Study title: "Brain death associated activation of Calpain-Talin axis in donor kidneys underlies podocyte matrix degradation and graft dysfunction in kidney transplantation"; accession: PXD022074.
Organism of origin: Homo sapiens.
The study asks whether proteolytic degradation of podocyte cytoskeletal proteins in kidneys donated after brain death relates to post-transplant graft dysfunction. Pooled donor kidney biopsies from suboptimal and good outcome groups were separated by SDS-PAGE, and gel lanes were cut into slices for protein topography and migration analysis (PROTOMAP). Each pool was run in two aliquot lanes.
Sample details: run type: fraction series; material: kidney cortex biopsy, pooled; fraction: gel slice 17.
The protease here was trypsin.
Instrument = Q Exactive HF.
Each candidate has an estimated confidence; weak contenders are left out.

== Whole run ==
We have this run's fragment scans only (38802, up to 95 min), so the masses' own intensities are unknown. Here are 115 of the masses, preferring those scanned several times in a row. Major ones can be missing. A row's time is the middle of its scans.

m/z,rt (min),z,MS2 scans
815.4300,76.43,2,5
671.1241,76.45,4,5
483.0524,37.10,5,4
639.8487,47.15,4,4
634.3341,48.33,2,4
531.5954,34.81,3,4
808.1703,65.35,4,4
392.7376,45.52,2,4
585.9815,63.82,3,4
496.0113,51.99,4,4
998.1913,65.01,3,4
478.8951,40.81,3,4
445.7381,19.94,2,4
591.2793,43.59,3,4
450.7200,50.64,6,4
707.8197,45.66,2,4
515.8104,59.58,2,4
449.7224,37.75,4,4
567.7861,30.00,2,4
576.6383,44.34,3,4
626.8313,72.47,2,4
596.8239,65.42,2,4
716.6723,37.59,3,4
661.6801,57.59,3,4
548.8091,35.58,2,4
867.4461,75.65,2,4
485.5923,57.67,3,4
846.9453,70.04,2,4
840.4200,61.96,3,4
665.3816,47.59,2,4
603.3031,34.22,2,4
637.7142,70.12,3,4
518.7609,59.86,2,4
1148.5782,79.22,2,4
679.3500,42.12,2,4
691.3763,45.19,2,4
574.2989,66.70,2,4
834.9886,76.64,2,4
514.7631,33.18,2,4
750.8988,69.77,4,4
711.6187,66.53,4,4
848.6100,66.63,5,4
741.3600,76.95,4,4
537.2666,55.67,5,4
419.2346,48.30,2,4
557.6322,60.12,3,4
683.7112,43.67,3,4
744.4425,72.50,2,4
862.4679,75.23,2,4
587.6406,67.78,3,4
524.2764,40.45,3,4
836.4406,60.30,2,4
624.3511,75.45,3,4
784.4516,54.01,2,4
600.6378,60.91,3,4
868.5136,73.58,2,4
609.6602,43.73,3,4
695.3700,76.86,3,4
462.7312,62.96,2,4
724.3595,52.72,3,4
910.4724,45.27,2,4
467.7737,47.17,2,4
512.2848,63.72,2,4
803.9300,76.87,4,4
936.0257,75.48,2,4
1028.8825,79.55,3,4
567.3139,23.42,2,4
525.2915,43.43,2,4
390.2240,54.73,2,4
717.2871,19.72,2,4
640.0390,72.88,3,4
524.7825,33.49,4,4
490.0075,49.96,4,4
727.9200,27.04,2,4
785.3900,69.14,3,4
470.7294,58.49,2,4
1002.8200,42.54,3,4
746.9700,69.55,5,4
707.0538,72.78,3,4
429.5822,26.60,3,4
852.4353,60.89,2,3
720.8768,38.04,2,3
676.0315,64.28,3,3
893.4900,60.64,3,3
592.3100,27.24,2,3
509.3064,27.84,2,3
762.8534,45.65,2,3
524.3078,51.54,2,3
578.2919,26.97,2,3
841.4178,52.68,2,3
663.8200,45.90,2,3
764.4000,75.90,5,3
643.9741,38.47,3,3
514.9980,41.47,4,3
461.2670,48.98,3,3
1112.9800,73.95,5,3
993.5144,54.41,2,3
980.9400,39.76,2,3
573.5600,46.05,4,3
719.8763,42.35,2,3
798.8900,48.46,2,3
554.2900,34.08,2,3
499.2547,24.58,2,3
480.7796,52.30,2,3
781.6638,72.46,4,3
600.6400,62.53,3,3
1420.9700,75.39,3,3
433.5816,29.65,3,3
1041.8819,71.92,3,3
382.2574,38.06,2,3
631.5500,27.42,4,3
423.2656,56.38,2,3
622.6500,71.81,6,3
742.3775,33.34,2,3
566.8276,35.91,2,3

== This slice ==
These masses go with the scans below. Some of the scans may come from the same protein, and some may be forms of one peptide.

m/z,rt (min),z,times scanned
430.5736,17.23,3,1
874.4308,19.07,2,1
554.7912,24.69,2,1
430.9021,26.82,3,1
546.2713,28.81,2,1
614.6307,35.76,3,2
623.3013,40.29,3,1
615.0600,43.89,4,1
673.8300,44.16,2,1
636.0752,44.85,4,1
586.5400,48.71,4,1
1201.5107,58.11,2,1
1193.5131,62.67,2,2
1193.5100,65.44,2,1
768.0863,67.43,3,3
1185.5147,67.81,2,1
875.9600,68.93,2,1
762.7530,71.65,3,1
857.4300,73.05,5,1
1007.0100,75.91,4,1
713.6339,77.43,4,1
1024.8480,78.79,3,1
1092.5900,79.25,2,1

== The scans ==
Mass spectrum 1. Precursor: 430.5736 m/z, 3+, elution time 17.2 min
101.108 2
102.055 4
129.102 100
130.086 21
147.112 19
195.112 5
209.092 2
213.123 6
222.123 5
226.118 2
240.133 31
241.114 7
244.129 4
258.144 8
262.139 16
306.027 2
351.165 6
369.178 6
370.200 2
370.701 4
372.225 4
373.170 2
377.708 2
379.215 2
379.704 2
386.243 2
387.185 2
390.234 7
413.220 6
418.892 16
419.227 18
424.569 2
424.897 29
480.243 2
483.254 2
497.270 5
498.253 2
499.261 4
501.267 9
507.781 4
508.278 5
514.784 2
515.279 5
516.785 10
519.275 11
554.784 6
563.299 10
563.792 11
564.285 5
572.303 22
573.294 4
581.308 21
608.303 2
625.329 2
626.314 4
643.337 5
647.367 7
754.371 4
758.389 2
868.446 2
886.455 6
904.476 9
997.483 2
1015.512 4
What each peak is: 101.108 = a1; 102.055 = Imm-E; 129.102 = b2^2+; 130.086 = y1-NH3; 147.112 = y1; 258.144 = b4^2+; 369.178 = internal-KEE-H2O; 379.215 = y7-H2O^2+; 379.704 = y7-NH3^2+; 386.243 = b3; 387.185 = internal-KEE; 424.569 = precursor-H2O^3+; 424.897 = precursor-NH3^3+; 497.270 = b4-H2O; 498.253 = b4-NH3; 515.279 = b4; 563.299 = b10-H2O^2+; 563.792 = b10-NH3^2+; 572.303 = b10^2+; 581.308 = y10^2+; 758.389 = y7-NH3; 886.455 = y8-H2O; 904.476 = y8; 1015.512 = y9-H2O
Match: KKEESEALDIK (0.20) / KKEESEALIDK (0.15) / KQVSATKAEAEK (0.15)
Source protein: Tensin-4 (TNS4, Q8IZW8), if the peptide is right

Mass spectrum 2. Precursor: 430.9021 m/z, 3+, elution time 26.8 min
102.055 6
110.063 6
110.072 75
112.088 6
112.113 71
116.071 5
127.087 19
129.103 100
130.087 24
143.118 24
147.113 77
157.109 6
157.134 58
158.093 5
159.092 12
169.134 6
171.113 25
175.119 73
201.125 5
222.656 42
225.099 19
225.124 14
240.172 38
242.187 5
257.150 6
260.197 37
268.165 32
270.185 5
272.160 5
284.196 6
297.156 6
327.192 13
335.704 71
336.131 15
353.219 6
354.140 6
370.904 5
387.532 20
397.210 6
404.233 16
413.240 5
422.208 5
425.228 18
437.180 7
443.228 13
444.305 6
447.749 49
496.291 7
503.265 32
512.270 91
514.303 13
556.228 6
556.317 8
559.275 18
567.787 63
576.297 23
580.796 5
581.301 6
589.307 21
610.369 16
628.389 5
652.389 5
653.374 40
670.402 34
What each peak is: 102.055 = Imm-E; 110.072 = Imm-H; 112.088 = Imm-R-NH3; 112.113 = a1; 157.109 = y1-H2O; 158.093 = y1-NH3; 175.119 = y1; 222.656 = y3^2+; 225.099 = internal-SH; 240.172 = a2; 268.165 = b2; 327.192 = y5-NH3^2+; 335.704 = y5^2+; 336.131 = internal-ESH-H2O; 354.140 = internal-ESH; 397.210 = b3; 404.233 = y6^2+; 425.228 = precursor-NH3^3+; 444.305 = y3; 447.749 = y7^2+; 496.291 = internal-PELR; 503.265 = y8-H2O^2+; 512.270 = y8^2+; 556.317 = y4-NH3; 567.787 = y9-NH3^2+; 576.297 = y9^2+; 652.389 = y5-H2O; 653.374 = y5-NH3; 670.402 = y5
Match: [+26.0157]-IQESHPELRR (0.90)
Source protein: Sideroflexin-1 (SFXN1, Q9H9B4)

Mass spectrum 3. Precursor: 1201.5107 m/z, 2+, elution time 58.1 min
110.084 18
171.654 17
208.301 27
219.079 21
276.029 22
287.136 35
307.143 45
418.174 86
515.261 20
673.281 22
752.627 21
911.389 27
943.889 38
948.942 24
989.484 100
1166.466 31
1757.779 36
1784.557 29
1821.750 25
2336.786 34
What each peak is: 219.079 = b2; 287.136 = internal-SAQ; 418.174 = b4; 1166.466 = y9
Match: MSAQVPM[+15.9949]NM[+15.9949]TITGC[+57.0215]MMTFYR (0.50)
Source protein: Sideroflexin-1 (SFXN1, Q9H9B4), if the peptide is right

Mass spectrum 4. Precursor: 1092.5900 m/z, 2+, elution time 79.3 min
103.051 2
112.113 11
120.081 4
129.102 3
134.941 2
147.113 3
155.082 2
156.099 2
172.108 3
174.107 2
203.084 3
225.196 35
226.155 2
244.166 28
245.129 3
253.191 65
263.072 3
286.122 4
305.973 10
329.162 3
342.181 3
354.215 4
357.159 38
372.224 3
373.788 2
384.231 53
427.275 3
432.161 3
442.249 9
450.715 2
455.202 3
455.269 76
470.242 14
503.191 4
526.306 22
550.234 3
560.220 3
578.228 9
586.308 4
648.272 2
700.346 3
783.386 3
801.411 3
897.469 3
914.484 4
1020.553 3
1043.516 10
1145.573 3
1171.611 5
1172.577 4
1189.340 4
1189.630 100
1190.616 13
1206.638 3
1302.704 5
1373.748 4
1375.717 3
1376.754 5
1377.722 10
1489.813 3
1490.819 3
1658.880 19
What each peak is: 112.113 = a1; 120.081 = Imm-F; 129.102 = y1-H2O; 147.113 = y1; 155.082 = internal-PG; 203.084 = internal-MA; 225.196 = a2; 245.129 = internal-LM; 253.191 = b2; 286.122 = internal-PGM; 342.181 = internal-PPF; 357.159 = internal-APGM; 384.231 = b3; 427.275 = a4; 455.269 = b4; 470.242 = internal-PGMAI; 526.306 = b5; 586.308 = y10-H2O^2+; 700.346 = internal-PPFIMN; 1171.611 = y10-H2O; 1302.704 = y11; 1373.748 = y12; 1658.880 = y15
Match: [+26.0157]-ILMAAPGMAIPPFIMNTLEK (0.40)
Source protein: Sideroflexin-1 (SFXN1, Q9H9B4), if the peptide is right

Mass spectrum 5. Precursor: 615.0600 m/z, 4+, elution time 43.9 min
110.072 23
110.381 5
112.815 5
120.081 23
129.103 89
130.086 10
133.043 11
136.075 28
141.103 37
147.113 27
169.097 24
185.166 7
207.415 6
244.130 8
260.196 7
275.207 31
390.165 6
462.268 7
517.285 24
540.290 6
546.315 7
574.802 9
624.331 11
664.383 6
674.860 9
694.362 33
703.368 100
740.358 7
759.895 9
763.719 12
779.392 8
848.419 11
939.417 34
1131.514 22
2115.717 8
What each peak is: 129.103 = y1-H2O; 130.086 = y1-NH3; 133.043 = Imm-C(cam); 141.103 = a2; 147.113 = y1; 169.097 = b2; 244.130 = internal-DK; 275.207 = y2; 517.285 = y9^2+; 574.802 = y10^2+; 624.331 = y11^2+; 674.860 = y12^2+; 694.362 = y13-H2O^2+; 703.368 = y13^2+; 763.719 = y21^3+; 779.392 = b8; 939.417 = b9
Match: APPPSLTDC[+57.0215]IGTVDSRAESIDKK (0.90)
Source protein: Charged multivesicular body protein 5 (CHMP5, Q9NZZ3)

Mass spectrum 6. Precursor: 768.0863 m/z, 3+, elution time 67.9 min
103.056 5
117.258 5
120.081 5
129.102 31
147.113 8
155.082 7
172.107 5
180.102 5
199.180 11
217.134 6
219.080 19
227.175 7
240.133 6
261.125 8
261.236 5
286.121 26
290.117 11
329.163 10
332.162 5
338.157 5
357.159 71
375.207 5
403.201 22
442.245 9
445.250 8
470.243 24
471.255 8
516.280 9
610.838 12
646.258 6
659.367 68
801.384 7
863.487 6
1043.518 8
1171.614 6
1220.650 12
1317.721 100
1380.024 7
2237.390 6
What each peak is: 120.081 = Imm-F; 129.102 = y1-H2O; 147.113 = y1; 155.082 = internal-PG; 199.180 = a2; 219.080 = internal-M[+15.9949]A; 227.175 = b2; 240.133 = internal-AAP; 261.125 = internal-LM[+15.9949]; 286.121 = internal-PGM; 290.117 = internal-M[+15.9949]AA; 332.162 = internal-LM[+15.9949]A; 357.159 = internal-APGM; 403.201 = internal-LM[+15.9949]AA; 445.250 = b4; 470.243 = internal-PGMAI; 516.280 = b5; 610.838 = y10^2+; 659.367 = y11^2+; 801.384 = b8; 1220.650 = y10; 1317.721 = y11
Match: ILM[+15.9949]AAPGMAIPPFIMNTLEKK (0.90)
Source protein: Sideroflexin-1 (SFXN1, Q9H9B4)

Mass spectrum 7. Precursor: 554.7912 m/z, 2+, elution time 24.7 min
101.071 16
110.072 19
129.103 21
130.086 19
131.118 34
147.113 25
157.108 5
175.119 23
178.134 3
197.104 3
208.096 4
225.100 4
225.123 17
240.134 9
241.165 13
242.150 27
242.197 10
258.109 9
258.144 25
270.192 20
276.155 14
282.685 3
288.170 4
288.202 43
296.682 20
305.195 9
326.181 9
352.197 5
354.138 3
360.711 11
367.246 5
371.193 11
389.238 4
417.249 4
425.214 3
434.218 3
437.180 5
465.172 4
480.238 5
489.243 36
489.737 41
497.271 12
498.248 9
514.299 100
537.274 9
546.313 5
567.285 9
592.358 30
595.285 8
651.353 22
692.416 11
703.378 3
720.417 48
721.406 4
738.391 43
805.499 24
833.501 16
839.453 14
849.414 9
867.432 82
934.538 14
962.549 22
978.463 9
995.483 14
What each peak is: 101.071 = Imm-Q; 110.072 = Imm-H; 157.108 = y1-H2O; 175.119 = y1; 197.104 = internal-SH-CO; 225.100 = internal-SH; 225.123 = b2-NH3; 242.150 = b2; 258.109 = internal-QE; 288.202 = y2; 326.181 = y5^2+; 354.138 = internal-ESH; 371.193 = b3; 417.249 = y3; 425.214 = y7-H2O^2+; 434.218 = y7^2+; 489.243 = y8-H2O^2+; 489.737 = y8-NH3^2+; 497.271 = y4-NH3; 498.248 = y8^2+; 514.299 = y4; 567.285 = a5; 595.285 = b5; 651.353 = y5; 738.391 = y6; 849.414 = y7-H2O; 867.432 = y7; 978.463 = y8-NH3; 995.483 = y8
Match: IQESHPELR (0.99)
Source protein: Sideroflexin-1 (SFXN1, Q9H9B4)
Apparently also in the isolation window: RLPPQQIEK/2 at m/z 554.83, with 147.113 = y1; 270.192 = b2; 276.155 = y2; 367.246 = b3; 389.238 = y3; 592.358 = b5; 720.417 = b6; 833.501 = b7

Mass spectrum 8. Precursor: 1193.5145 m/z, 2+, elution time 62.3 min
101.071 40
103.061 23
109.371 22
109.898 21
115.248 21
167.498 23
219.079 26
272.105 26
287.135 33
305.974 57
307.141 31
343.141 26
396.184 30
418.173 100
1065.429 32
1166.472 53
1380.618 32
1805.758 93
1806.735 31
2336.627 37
What each peak is: 101.071 = Imm-Q; 219.079 = b2; 272.105 = b3-H2O; 287.135 = internal-SAQ; 418.173 = b4; 1065.429 = y8; 1166.472 = y9; 1380.618 = y11
Match: MSAQVPM[+15.9949]NMTITGC[+57.0215]MMTFYR (0.50) / MSAQVPMNM[+15.9949]TITGC[+57.0215]MMTFYR (0.35)
Too few site-determining ions to place the modification firmly.
Source protein: Sideroflexin-1 (SFXN1, Q9H9B4)

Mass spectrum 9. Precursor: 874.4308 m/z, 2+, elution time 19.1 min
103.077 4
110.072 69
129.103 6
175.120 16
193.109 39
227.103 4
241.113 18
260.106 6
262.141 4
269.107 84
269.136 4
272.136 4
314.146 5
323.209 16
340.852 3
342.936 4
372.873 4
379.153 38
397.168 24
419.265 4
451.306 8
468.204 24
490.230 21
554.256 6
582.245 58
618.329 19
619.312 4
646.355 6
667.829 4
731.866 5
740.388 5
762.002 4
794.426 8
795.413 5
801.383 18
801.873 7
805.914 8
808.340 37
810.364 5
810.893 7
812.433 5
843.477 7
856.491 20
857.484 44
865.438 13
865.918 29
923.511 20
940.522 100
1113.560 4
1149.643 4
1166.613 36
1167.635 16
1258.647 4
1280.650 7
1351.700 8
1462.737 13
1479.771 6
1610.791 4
What each peak is: 110.072 = Imm-H; 129.103 = y1-H2O; 227.103 = internal-PE; 241.113 = a2; 260.106 = internal-MQ; 262.141 = y2; 269.107 = b2; 314.146 = internal-QAN; 323.209 = internal-PPK; 379.153 = b3-H2O; 397.168 = b3; 451.306 = internal-PPKK; 468.204 = b4; 490.230 = y4; 554.256 = a5; 582.245 = b5; 618.329 = y5; 667.829 = y12-NH3^2+; 731.866 = y13-NH3^2+; 740.388 = y13^2+; 801.383 = b14^2+; 805.914 = y14^2+; 808.340 = b7; 843.477 = y7; 865.438 = precursor-H2O^2+; 865.918 = precursor-NH3^2+; 923.511 = y8-NH3; 940.522 = y8; 1166.613 = y10; 1258.647 = b11; 1280.650 = y11; 1351.700 = y12; 1462.737 = y13-NH3; 1479.771 = y13; 1610.791 = y14
Match: HMQANPEPPKKNNDK (0.99)
Source protein: Ras suppressor protein 1 (RSU1, Q15404)

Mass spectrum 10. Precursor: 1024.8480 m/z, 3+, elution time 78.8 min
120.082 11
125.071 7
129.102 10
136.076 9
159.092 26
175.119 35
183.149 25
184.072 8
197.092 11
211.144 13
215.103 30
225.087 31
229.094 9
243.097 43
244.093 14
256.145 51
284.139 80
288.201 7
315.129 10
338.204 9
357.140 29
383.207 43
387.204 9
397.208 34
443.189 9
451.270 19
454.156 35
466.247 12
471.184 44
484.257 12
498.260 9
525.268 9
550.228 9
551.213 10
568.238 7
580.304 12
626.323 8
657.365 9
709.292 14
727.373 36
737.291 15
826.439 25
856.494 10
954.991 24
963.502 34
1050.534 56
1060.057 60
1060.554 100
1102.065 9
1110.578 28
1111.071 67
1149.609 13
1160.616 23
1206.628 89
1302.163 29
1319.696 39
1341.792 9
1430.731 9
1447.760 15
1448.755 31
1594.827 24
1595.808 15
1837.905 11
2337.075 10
What each peak is: 120.082 = Imm-F; 136.076 = Imm-Y; 159.092 = Imm-W; 175.119 = y1; 183.149 = internal-PI-CO; 211.144 = internal-PI; 215.103 = a2; 225.087 = b2-H2O; 229.094 = internal-NN; 243.097 = b2; 244.093 = internal-EN; 256.145 = internal-PW-CO; 284.139 = internal-PW; 288.201 = y2; 315.129 = internal-ADQ; 357.140 = b3; 383.207 = internal-PWV; 387.204 = internal-WVT; 397.208 = internal-PIAD; 443.189 = a4; 451.270 = y3; 454.156 = b4-NH3; 471.184 = b4; 484.257 = internal-PWVT; 525.268 = internal-PIADQ; 550.228 = b5-H2O; 551.213 = b5-NH3; 568.238 = b5; 580.304 = y4; 727.373 = y5; 737.291 = b6-NH3; 826.439 = y6; 954.991 = y16^2+; 963.502 = y7; 1050.534 = y8; 1060.057 = y18^2+; 1060.554 = y18^2+ iso1; 1102.065 = y19-NH3^2+; 1110.578 = y19^2+; 1111.071 = y19^2+ iso1; 1149.609 = y9; 1206.628 = y10; 1319.696 = y11; 1430.731 = y12-NH3; 1447.760 = y12; 1594.827 = y13; 1837.905 = y15
Match: [+42.0106]-AENNPWVTPIADQFQLGVSHVFEYIR (0.80)
Source protein: Ras suppressor protein 1 (RSU1, Q15404), if the peptide is right

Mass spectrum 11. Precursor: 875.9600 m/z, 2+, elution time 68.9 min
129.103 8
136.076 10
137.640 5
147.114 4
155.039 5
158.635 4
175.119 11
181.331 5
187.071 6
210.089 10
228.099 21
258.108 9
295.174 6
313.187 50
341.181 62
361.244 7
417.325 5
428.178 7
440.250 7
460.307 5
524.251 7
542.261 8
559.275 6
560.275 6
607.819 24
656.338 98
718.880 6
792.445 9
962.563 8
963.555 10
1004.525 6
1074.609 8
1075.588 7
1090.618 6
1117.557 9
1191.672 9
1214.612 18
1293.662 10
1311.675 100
What each peak is: 175.119 = y1; 210.089 = b2-H2O; 228.099 = b2; 313.187 = a3; 341.181 = b3; 440.250 = b4; 559.275 = y9^2+; 607.819 = y10^2+; 656.338 = y11^2+; 1117.557 = y9; 1214.612 = y10; 1293.662 = y11-H2O; 1311.675 = y11
Match: [+42.0106]-QGIVPPGLTENELWR (0.40)
Source protein: Sideroflexin-1 (SFXN1, Q9H9B4), if the peptide is right

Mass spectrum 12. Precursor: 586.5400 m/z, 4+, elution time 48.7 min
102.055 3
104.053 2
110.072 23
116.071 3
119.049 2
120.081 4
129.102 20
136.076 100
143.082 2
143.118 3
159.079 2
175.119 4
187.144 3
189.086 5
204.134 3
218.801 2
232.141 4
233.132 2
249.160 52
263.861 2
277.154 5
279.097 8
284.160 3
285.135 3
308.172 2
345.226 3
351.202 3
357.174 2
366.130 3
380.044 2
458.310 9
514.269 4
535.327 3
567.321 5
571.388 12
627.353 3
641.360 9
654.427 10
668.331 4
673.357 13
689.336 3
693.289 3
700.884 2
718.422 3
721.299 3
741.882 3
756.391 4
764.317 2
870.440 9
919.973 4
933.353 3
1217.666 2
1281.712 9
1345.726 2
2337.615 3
What each peak is: 102.055 = Imm-E; 104.053 = Imm-M; 110.072 = Imm-H; 120.081 = Imm-F; 136.076 = Imm-Y; 175.119 = y1; 232.141 = y2; 249.160 = a2; 277.154 = b2; 279.097 = internal-YD; 285.135 = internal-FH; 345.226 = y3; 351.202 = y6-NH3^2+; 366.130 = internal-YDS; 458.310 = y4; 567.321 = y10^2+; 571.388 = y5; 641.360 = y12-CH4SO^2+; 654.427 = y6-CH4SO; 673.357 = y12^2+; 689.336 = y18^3+; 718.422 = y6; 741.882 = y13^2+; 1281.712 = y12-CH4SO; 1345.726 = y12
Match: YIYDSAFHPDTGEKM[+15.9949]ILIGR via the M+1 peak (0.99)
Source protein: Sideroflexin-1 (SFXN1, Q9H9B4)

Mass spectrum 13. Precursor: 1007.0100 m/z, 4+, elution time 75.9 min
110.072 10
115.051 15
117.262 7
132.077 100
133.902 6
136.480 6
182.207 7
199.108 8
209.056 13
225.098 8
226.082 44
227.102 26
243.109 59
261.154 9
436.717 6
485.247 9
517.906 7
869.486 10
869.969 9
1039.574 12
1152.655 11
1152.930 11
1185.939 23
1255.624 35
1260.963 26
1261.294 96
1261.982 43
What each peak is: 110.072 = Imm-H; 225.098 = b2-H2O; 226.082 = b2-NH3; 243.109 = b2; 261.154 = y2; 485.247 = y4; 869.486 = y15^2+; 1039.574 = y9; 1152.655 = y10; 1260.963 = y34^3+; 1261.294 = y34^3+ iso1
Match: NQPEVDMSDRGISNMLDVNGLFTLSHITQLVLSHNK via the M+2 peak (0.35) / NQPEVDMSDRGISNMLDVN[+0.9840]GLFTLSHITQLVLSHNK via the M+1 peak (0.20)
The 1 Da shift has two readings: isotope or deamidation.
Source protein: Ras suppressor protein 1 (RSU1, Q15404), if the peptide is right

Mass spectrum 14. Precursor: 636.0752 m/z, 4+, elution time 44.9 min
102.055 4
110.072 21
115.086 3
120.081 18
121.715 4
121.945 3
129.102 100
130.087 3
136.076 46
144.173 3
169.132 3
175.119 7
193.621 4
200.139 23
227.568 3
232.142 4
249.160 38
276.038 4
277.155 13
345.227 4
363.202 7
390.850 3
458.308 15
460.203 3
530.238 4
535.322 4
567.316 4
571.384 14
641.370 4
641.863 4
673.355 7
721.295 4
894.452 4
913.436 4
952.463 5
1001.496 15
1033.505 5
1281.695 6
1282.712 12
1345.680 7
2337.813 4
What each peak is: 102.055 = Imm-E; 110.072 = Imm-H; 120.081 = Imm-F; 136.076 = Imm-Y; 175.119 = y1; 200.139 = b2; 232.142 = y2; 249.160 = internal-YI-CO; 277.155 = internal-YI; 345.227 = y3; 363.202 = b3; 458.308 = y4; 535.322 = y10-CH4SO^2+; 567.316 = y10^2+; 571.384 = y5; 673.355 = y12^2+; 894.452 = y16^2+; 1033.505 = y18^2+
Match: AKYIYDSAFHPDTGEKM[+15.9949]ILIGR (0.99)
Source protein: Sideroflexin-1 (SFXN1, Q9H9B4)

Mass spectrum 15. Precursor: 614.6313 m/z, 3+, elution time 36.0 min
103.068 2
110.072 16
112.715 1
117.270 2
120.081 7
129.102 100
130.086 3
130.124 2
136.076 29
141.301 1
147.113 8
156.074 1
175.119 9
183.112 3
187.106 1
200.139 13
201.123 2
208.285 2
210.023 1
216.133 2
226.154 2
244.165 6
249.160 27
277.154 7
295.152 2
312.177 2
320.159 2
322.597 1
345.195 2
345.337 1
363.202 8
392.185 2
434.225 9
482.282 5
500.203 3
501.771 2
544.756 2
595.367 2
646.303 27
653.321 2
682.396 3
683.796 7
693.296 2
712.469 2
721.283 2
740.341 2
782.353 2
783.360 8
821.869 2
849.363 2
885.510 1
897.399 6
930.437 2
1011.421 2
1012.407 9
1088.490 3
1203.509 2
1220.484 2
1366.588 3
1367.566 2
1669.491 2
Compared with scan 14, this peptide measures about 699.40 Da lighter. The peaks in common include scan 14's b2 and b3. Shifted by that mass, divided by the ion's charge: scan 14's y16^2+ to 544.756 (y10^2+ here), y18^2+ to 683.796 (y12^2+ here).
What each peak is: 110.072 = Imm-H; 120.081 = Imm-F; 129.102 = y1-H2O; 130.086 = y1-NH3; 136.076 = Imm-Y; 147.113 = y1; 183.112 = b2-NH3; 200.139 = b2; 249.160 = internal-YI-CO; 277.154 = internal-YI; 345.195 = b3-H2O; 363.202 = b3; 392.185 = y7^2+; 434.225 = y4; 544.756 = y10^2+; 646.303 = y6; 683.796 = y12^2+; 740.341 = y13^2+; 783.360 = y7; 821.869 = y14^2+; 930.437 = y8; 1088.490 = y10; 1203.509 = y11; 1366.588 = y12
Match: AKYIYDSAFHPDTGEK (0.99)
Source protein: Sideroflexin-1 (SFXN1, Q9H9B4)

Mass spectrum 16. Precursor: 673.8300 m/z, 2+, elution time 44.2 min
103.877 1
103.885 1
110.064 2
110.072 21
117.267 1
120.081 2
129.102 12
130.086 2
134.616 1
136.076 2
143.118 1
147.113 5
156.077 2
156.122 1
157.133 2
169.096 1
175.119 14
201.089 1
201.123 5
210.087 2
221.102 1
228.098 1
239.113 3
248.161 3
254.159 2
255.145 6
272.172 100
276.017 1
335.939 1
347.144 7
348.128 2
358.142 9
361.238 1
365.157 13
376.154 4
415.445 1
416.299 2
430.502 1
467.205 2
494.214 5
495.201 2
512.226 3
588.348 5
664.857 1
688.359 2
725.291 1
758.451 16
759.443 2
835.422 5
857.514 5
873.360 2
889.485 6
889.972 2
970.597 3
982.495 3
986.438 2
What each peak is: 110.072 = Imm-H; 120.081 = Imm-F; 175.119 = y1; 201.123 = internal-TV; 210.087 = b2-H2O; 228.098 = b2; 254.159 = y2-H2O; 255.145 = y2-NH3; 272.172 = y2; 347.144 = b3-H2O; 348.128 = b3-NH3; 365.157 = b3; 494.214 = b4-H2O; 495.201 = b4-NH3; 512.226 = b4; 688.359 = y6; 835.422 = y7; 982.495 = y8
Match: [+42.0106]-ANHFFTVTDPR (0.80)
Source protein: Sideroflexin-1 (SFXN1, Q9H9B4), if the peptide is right

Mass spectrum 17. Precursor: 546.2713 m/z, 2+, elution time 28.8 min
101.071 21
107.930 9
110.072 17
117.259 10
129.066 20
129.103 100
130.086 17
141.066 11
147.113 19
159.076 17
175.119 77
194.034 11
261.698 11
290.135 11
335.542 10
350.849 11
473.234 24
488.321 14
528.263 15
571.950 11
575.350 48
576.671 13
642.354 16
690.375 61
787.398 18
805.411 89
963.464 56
What each peak is: 101.071 = a2; 129.066 = b2; 141.066 = internal-GT-H2O; 159.076 = internal-GT; 175.119 = y1; 473.234 = y9-H2O^2+; 488.321 = y4; 575.350 = y5; 690.375 = y6; 787.398 = y7-H2O; 805.411 = y7; 963.464 = y9
Match: GAGTDDSTLVR (0.99)
Source protein: Annexin A7 (ANXA7, P20073)

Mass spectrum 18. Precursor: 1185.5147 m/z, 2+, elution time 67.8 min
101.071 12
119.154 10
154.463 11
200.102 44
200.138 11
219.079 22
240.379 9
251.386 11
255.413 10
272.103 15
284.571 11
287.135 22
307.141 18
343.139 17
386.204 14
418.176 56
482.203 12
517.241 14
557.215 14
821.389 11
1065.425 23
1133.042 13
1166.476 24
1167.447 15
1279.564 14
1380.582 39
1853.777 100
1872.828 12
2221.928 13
What each peak is: 101.071 = Imm-Q; 200.102 = internal-AQ; 219.079 = b2; 272.103 = b3-H2O; 287.135 = internal-SAQ; 343.139 = internal-PMN; 386.204 = internal-SAQV; 418.176 = b4; 517.241 = b5; 1065.425 = y8; 1166.476 = y9; 1279.564 = y10; 1853.777 = y15; 2221.928 = y19-NH3
Match: MSAQVPMNMTITGC[+57.0215]MMTFYR (0.90)
Source protein: Sideroflexin-1 (SFXN1, Q9H9B4)

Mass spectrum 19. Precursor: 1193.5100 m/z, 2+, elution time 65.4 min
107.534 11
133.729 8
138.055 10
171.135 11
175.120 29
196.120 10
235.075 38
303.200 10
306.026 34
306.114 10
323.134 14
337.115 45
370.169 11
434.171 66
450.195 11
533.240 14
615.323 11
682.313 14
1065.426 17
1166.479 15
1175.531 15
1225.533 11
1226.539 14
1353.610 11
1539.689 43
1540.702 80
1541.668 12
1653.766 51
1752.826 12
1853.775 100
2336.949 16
Against scan 18, this peptide measures about 15.99 Da heavier. The peaks in common include that scan's y8, y9 and y15. Shifted by that mass: that scan's b2 to 235.075, b4 to 434.171, b5 to 533.240.
What each peak is: 175.120 = y1; 235.075 = b2; 306.114 = b3; 434.171 = b4; 533.240 = b5; 1065.426 = y8; 1166.479 = y9; 1853.775 = y15
Match: M[+15.9949]SAQVPMNMTITGC[+57.0215]MMTFYR (0.90)
Source protein: Sideroflexin-1 (SFXN1, Q9H9B4)

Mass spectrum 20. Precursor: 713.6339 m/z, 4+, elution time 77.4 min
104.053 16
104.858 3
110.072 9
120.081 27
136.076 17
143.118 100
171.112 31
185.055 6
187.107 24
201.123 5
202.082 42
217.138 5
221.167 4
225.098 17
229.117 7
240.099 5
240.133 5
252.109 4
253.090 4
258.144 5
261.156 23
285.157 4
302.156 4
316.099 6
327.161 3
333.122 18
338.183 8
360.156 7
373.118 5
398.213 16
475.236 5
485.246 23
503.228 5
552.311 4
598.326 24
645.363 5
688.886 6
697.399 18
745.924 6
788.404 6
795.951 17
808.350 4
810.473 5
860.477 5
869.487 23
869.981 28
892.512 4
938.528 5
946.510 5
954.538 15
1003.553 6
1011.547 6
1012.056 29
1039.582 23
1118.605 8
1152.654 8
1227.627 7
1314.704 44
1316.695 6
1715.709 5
What each peak is: 104.053 = Imm-M; 110.072 = Imm-H; 120.081 = Imm-F; 143.118 = a2; 171.112 = b2; 201.123 = internal-IS; 202.082 = internal-SN; 225.098 = internal-SH; 229.117 = internal-LD; 240.133 = b3-H2O; 252.109 = internal-HN; 258.144 = b3; 261.156 = y2; 285.157 = internal-NGL; 333.122 = internal-SNM; 338.183 = internal-LSH; 360.156 = internal-MLD; 398.213 = y3; 485.246 = y4; 503.228 = b5; 598.326 = y5; 645.363 = y11^2+; 688.886 = y12^2+; 697.399 = y6; 795.951 = y14^2+; 810.473 = y7; 860.477 = y15-H2O^2+; 869.487 = y15^2+; 869.981 = y15^2+ iso1; 938.528 = y8; 954.538 = y17^2+; 1011.547 = y18^2+; 1039.582 = y9; 1118.605 = y20^2+; 1152.654 = y10
Match: GISNMLDVNGLFTLSHITQLVLSHNK (0.99)
Source protein: Ras suppressor protein 1 (RSU1, Q15404)

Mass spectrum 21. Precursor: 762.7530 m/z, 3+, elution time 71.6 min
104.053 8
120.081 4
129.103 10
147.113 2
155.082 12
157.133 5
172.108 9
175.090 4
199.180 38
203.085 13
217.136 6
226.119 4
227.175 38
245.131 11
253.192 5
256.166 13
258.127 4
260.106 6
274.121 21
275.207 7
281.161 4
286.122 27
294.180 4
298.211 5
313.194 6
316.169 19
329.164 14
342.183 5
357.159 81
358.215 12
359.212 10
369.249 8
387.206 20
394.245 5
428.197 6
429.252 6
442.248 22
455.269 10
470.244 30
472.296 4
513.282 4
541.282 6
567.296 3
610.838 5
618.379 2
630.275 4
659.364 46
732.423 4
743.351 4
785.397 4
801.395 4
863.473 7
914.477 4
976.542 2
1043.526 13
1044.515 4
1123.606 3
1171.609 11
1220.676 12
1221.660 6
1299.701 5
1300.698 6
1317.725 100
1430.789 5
Relative to scan 6, the neutral mass is about 16.00 Da lighter. Recurring here: scan 6's b2, y1, y10, y10^2+, y11 and y11^2+. Moved by the same mass: that scan's b4 to 429.252, b8 to 785.397.
What each peak is: 104.053 = Imm-M; 120.081 = Imm-F; 129.103 = y1-H2O; 147.113 = y1; 155.082 = internal-PG; 175.090 = internal-MA-CO; 199.180 = a2; 203.085 = internal-MA; 217.136 = internal-LM-CO; 226.119 = internal-APG; 227.175 = b2; 245.131 = internal-LM; 260.106 = internal-GMA; 274.121 = internal-MAA; 275.207 = y2; 286.122 = internal-PGM; 316.169 = internal-LMA; 342.183 = internal-PPF; 357.159 = internal-APGM; 358.215 = b3; 387.206 = internal-LMAA; 429.252 = b4; 470.244 = internal-PGMAI; 567.296 = internal-PGMAIP; 610.838 = y10^2+; 618.379 = y5; 659.364 = y11^2+; 732.423 = y6; 785.397 = b8; 863.473 = y7; 976.542 = y8; 1123.606 = y9; 1220.676 = y10; 1299.701 = y11-H2O; 1300.698 = y11-NH3; 1317.725 = y11; 1430.789 = y12
Match: ILMAAPGMAIPPFIMNTLEKK (0.99)
Source protein: Sideroflexin-1 (SFXN1, Q9H9B4)

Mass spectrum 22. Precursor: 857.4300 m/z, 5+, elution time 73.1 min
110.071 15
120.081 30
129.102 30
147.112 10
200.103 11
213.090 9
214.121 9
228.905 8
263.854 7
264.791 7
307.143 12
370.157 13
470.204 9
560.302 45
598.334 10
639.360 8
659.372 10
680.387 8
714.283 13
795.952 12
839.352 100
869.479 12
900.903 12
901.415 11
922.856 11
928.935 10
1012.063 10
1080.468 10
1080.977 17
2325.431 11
What each peak is: 110.071 = Imm-H; 120.081 = Imm-F; 129.102 = y1-H2O; 147.112 = y1; 598.334 = y5; 795.952 = y14^2+; 869.479 = y15^2+; 900.903 = b16^2+; 1012.063 = y18^2+; 1080.468 = b19^2+; 1080.977 = b19^2+ iso1
Match: EKNQPEVDMSDRGISNMLDVN[+0.9840]GLFTLSHITQLVLSHNK via the M+2 peak (0.35) / EKNQPEVDMSDRGISN[+0.9840]MLDVNGLFTLSHITQLVLSHNK via the M+2 peak (0.10) / EKN[+0.9840]QPEVDMSDRGISNMLDVNGLFTLSHITQLVLSHNK via the M+2 peak (0.10)
Source protein: Ras suppressor protein 1 (RSU1, Q15404), if the peptide is right

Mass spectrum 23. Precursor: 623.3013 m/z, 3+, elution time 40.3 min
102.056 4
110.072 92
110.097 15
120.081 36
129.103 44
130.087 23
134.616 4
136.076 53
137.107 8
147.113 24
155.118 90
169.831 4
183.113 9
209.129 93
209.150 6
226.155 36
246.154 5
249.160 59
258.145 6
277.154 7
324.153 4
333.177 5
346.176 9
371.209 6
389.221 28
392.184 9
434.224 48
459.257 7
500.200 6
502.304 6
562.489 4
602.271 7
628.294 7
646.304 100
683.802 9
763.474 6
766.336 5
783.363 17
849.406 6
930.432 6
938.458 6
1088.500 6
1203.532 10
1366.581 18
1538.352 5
Against scan 15, the neutral mass is about 26.01 Da heavier. Shared peaks include scan 15's y6, y7, y7^2+, y8, y10, y11, y12 and y12^2+. Moved by the same mass: scan 15's b2 to 226.155, b3 to 389.221.
What each peak is: 102.056 = Imm-E; 110.072 = Imm-H; 120.081 = Imm-F; 129.103 = y1-H2O; 130.087 = y1-NH3; 136.076 = Imm-Y; 147.113 = y1; 209.129 = b2-NH3; 226.155 = b2; 249.160 = internal-YI-CO; 258.145 = y2-H2O; 277.154 = internal-YI; 333.177 = y3; 371.209 = b3-H2O; 389.221 = b3; 392.184 = y7^2+; 434.224 = y4; 500.200 = internal-PDTGE; 502.304 = b4; 602.271 = y11^2+; 628.294 = y6-H2O; 646.304 = y6; 683.802 = y12^2+; 766.336 = y7-NH3; 783.363 = y7; 849.406 = b7-H2O; 930.432 = y8; 938.458 = b8; 1088.500 = y10; 1203.532 = y11; 1366.581 = y12
Match: [+26.0157]-AKYIYDSAFHPDTGEK (0.85)
Source protein: Sideroflexin-1 (SFXN1, Q9H9B4)

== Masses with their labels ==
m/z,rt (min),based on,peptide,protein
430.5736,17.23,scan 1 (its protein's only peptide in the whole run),KKEESEALDIK (only a guess),"TNS4, if the peptide is right (rests on one peptide)"
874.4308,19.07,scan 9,HMQANPEPPKKNNDK,RSU1
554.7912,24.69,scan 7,IQESHPELR,SFXN1
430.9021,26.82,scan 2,[+26.0157]-IQESHPELRR,SFXN1
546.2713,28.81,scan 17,GAGTDDSTLVR,ANXA7
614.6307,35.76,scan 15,AKYIYDSAFHPDTGEK,SFXN1
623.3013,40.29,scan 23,[+26.0157]-AKYIYDSAFHPDTGEK,SFXN1
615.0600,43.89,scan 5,APPPSLTDC[+57.0215]IGTVDSRAESIDKK,CHMP5
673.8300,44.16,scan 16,[+42.0106]-ANHFFTVTDPR (uncertain),"SFXN1, if the peptide is right"
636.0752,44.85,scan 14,AKYIYDSAFHPDTGEKM[+15.9949]ILIGR,SFXN1
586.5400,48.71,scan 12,YIYDSAFHPDTGEKM[+15.9949]ILIGR via the M+1 peak,SFXN1
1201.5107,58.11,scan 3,MSAQVPM[+15.9949]NM[+15.9949]TITGC[+57.0215]MMTFYR (uncertain),"SFXN1, if the peptide is right"
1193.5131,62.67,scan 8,MSAQVPM[+15.9949]NMTITGC[+57.0215]MMTFYR (site uncertain),SFXN1
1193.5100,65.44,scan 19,M[+15.9949]SAQVPMNMTITGC[+57.0215]MMTFYR,SFXN1
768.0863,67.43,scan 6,ILM[+15.9949]AAPGMAIPPFIMNTLEKK,SFXN1
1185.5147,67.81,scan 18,MSAQVPMNMTITGC[+57.0215]MMTFYR,SFXN1
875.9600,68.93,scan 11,[+42.0106]-QGIVPPGLTENELWR (only a guess),"SFXN1, if the peptide is right"
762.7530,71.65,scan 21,ILMAAPGMAIPPFIMNTLEKK,SFXN1
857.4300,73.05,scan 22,EKNQPEVDMSDRGISNMLDVN[+0.9840]GLFTLSHITQLVLSHNK via the M+2 peak (only a guess),"RSU1, if the peptide is right"
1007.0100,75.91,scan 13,NQPEVDMSDRGISNMLDVNGLFTLSHITQLVLSHNK via the M+2 peak (only a guess),"RSU1, if the peptide is right"
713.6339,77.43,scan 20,GISNMLDVNGLFTLSHITQLVLSHNK,RSU1
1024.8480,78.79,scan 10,[+42.0106]-AENNPWVTPIADQFQLGVSHVFEYIR (uncertain),"RSU1, if the peptide is right"
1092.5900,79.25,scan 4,[+26.0157]-ILMAAPGMAIPPFIMNTLEK (only a guess),"SFXN1, if the peptide is right"

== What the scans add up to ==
- Scans 2, 6, 7, 8, 12, 14, 15, 18, 19, 21 and 23: 7 peptides of Sideroflexin-1 (SFXN1, Q9H9B4). These scans cover residues 71-112, 234-254 and 306-315 of its 322 residues. Scans 3, 4, 11 and 16 may belong here too.
- Scans 9 and 20: 2 peptides of Ras suppressor protein 1 (RSU1, Q15404). These scans cover residues 26-51 and 249-263 of its 277 residues. Scans 10, 13 and 22 may belong here too.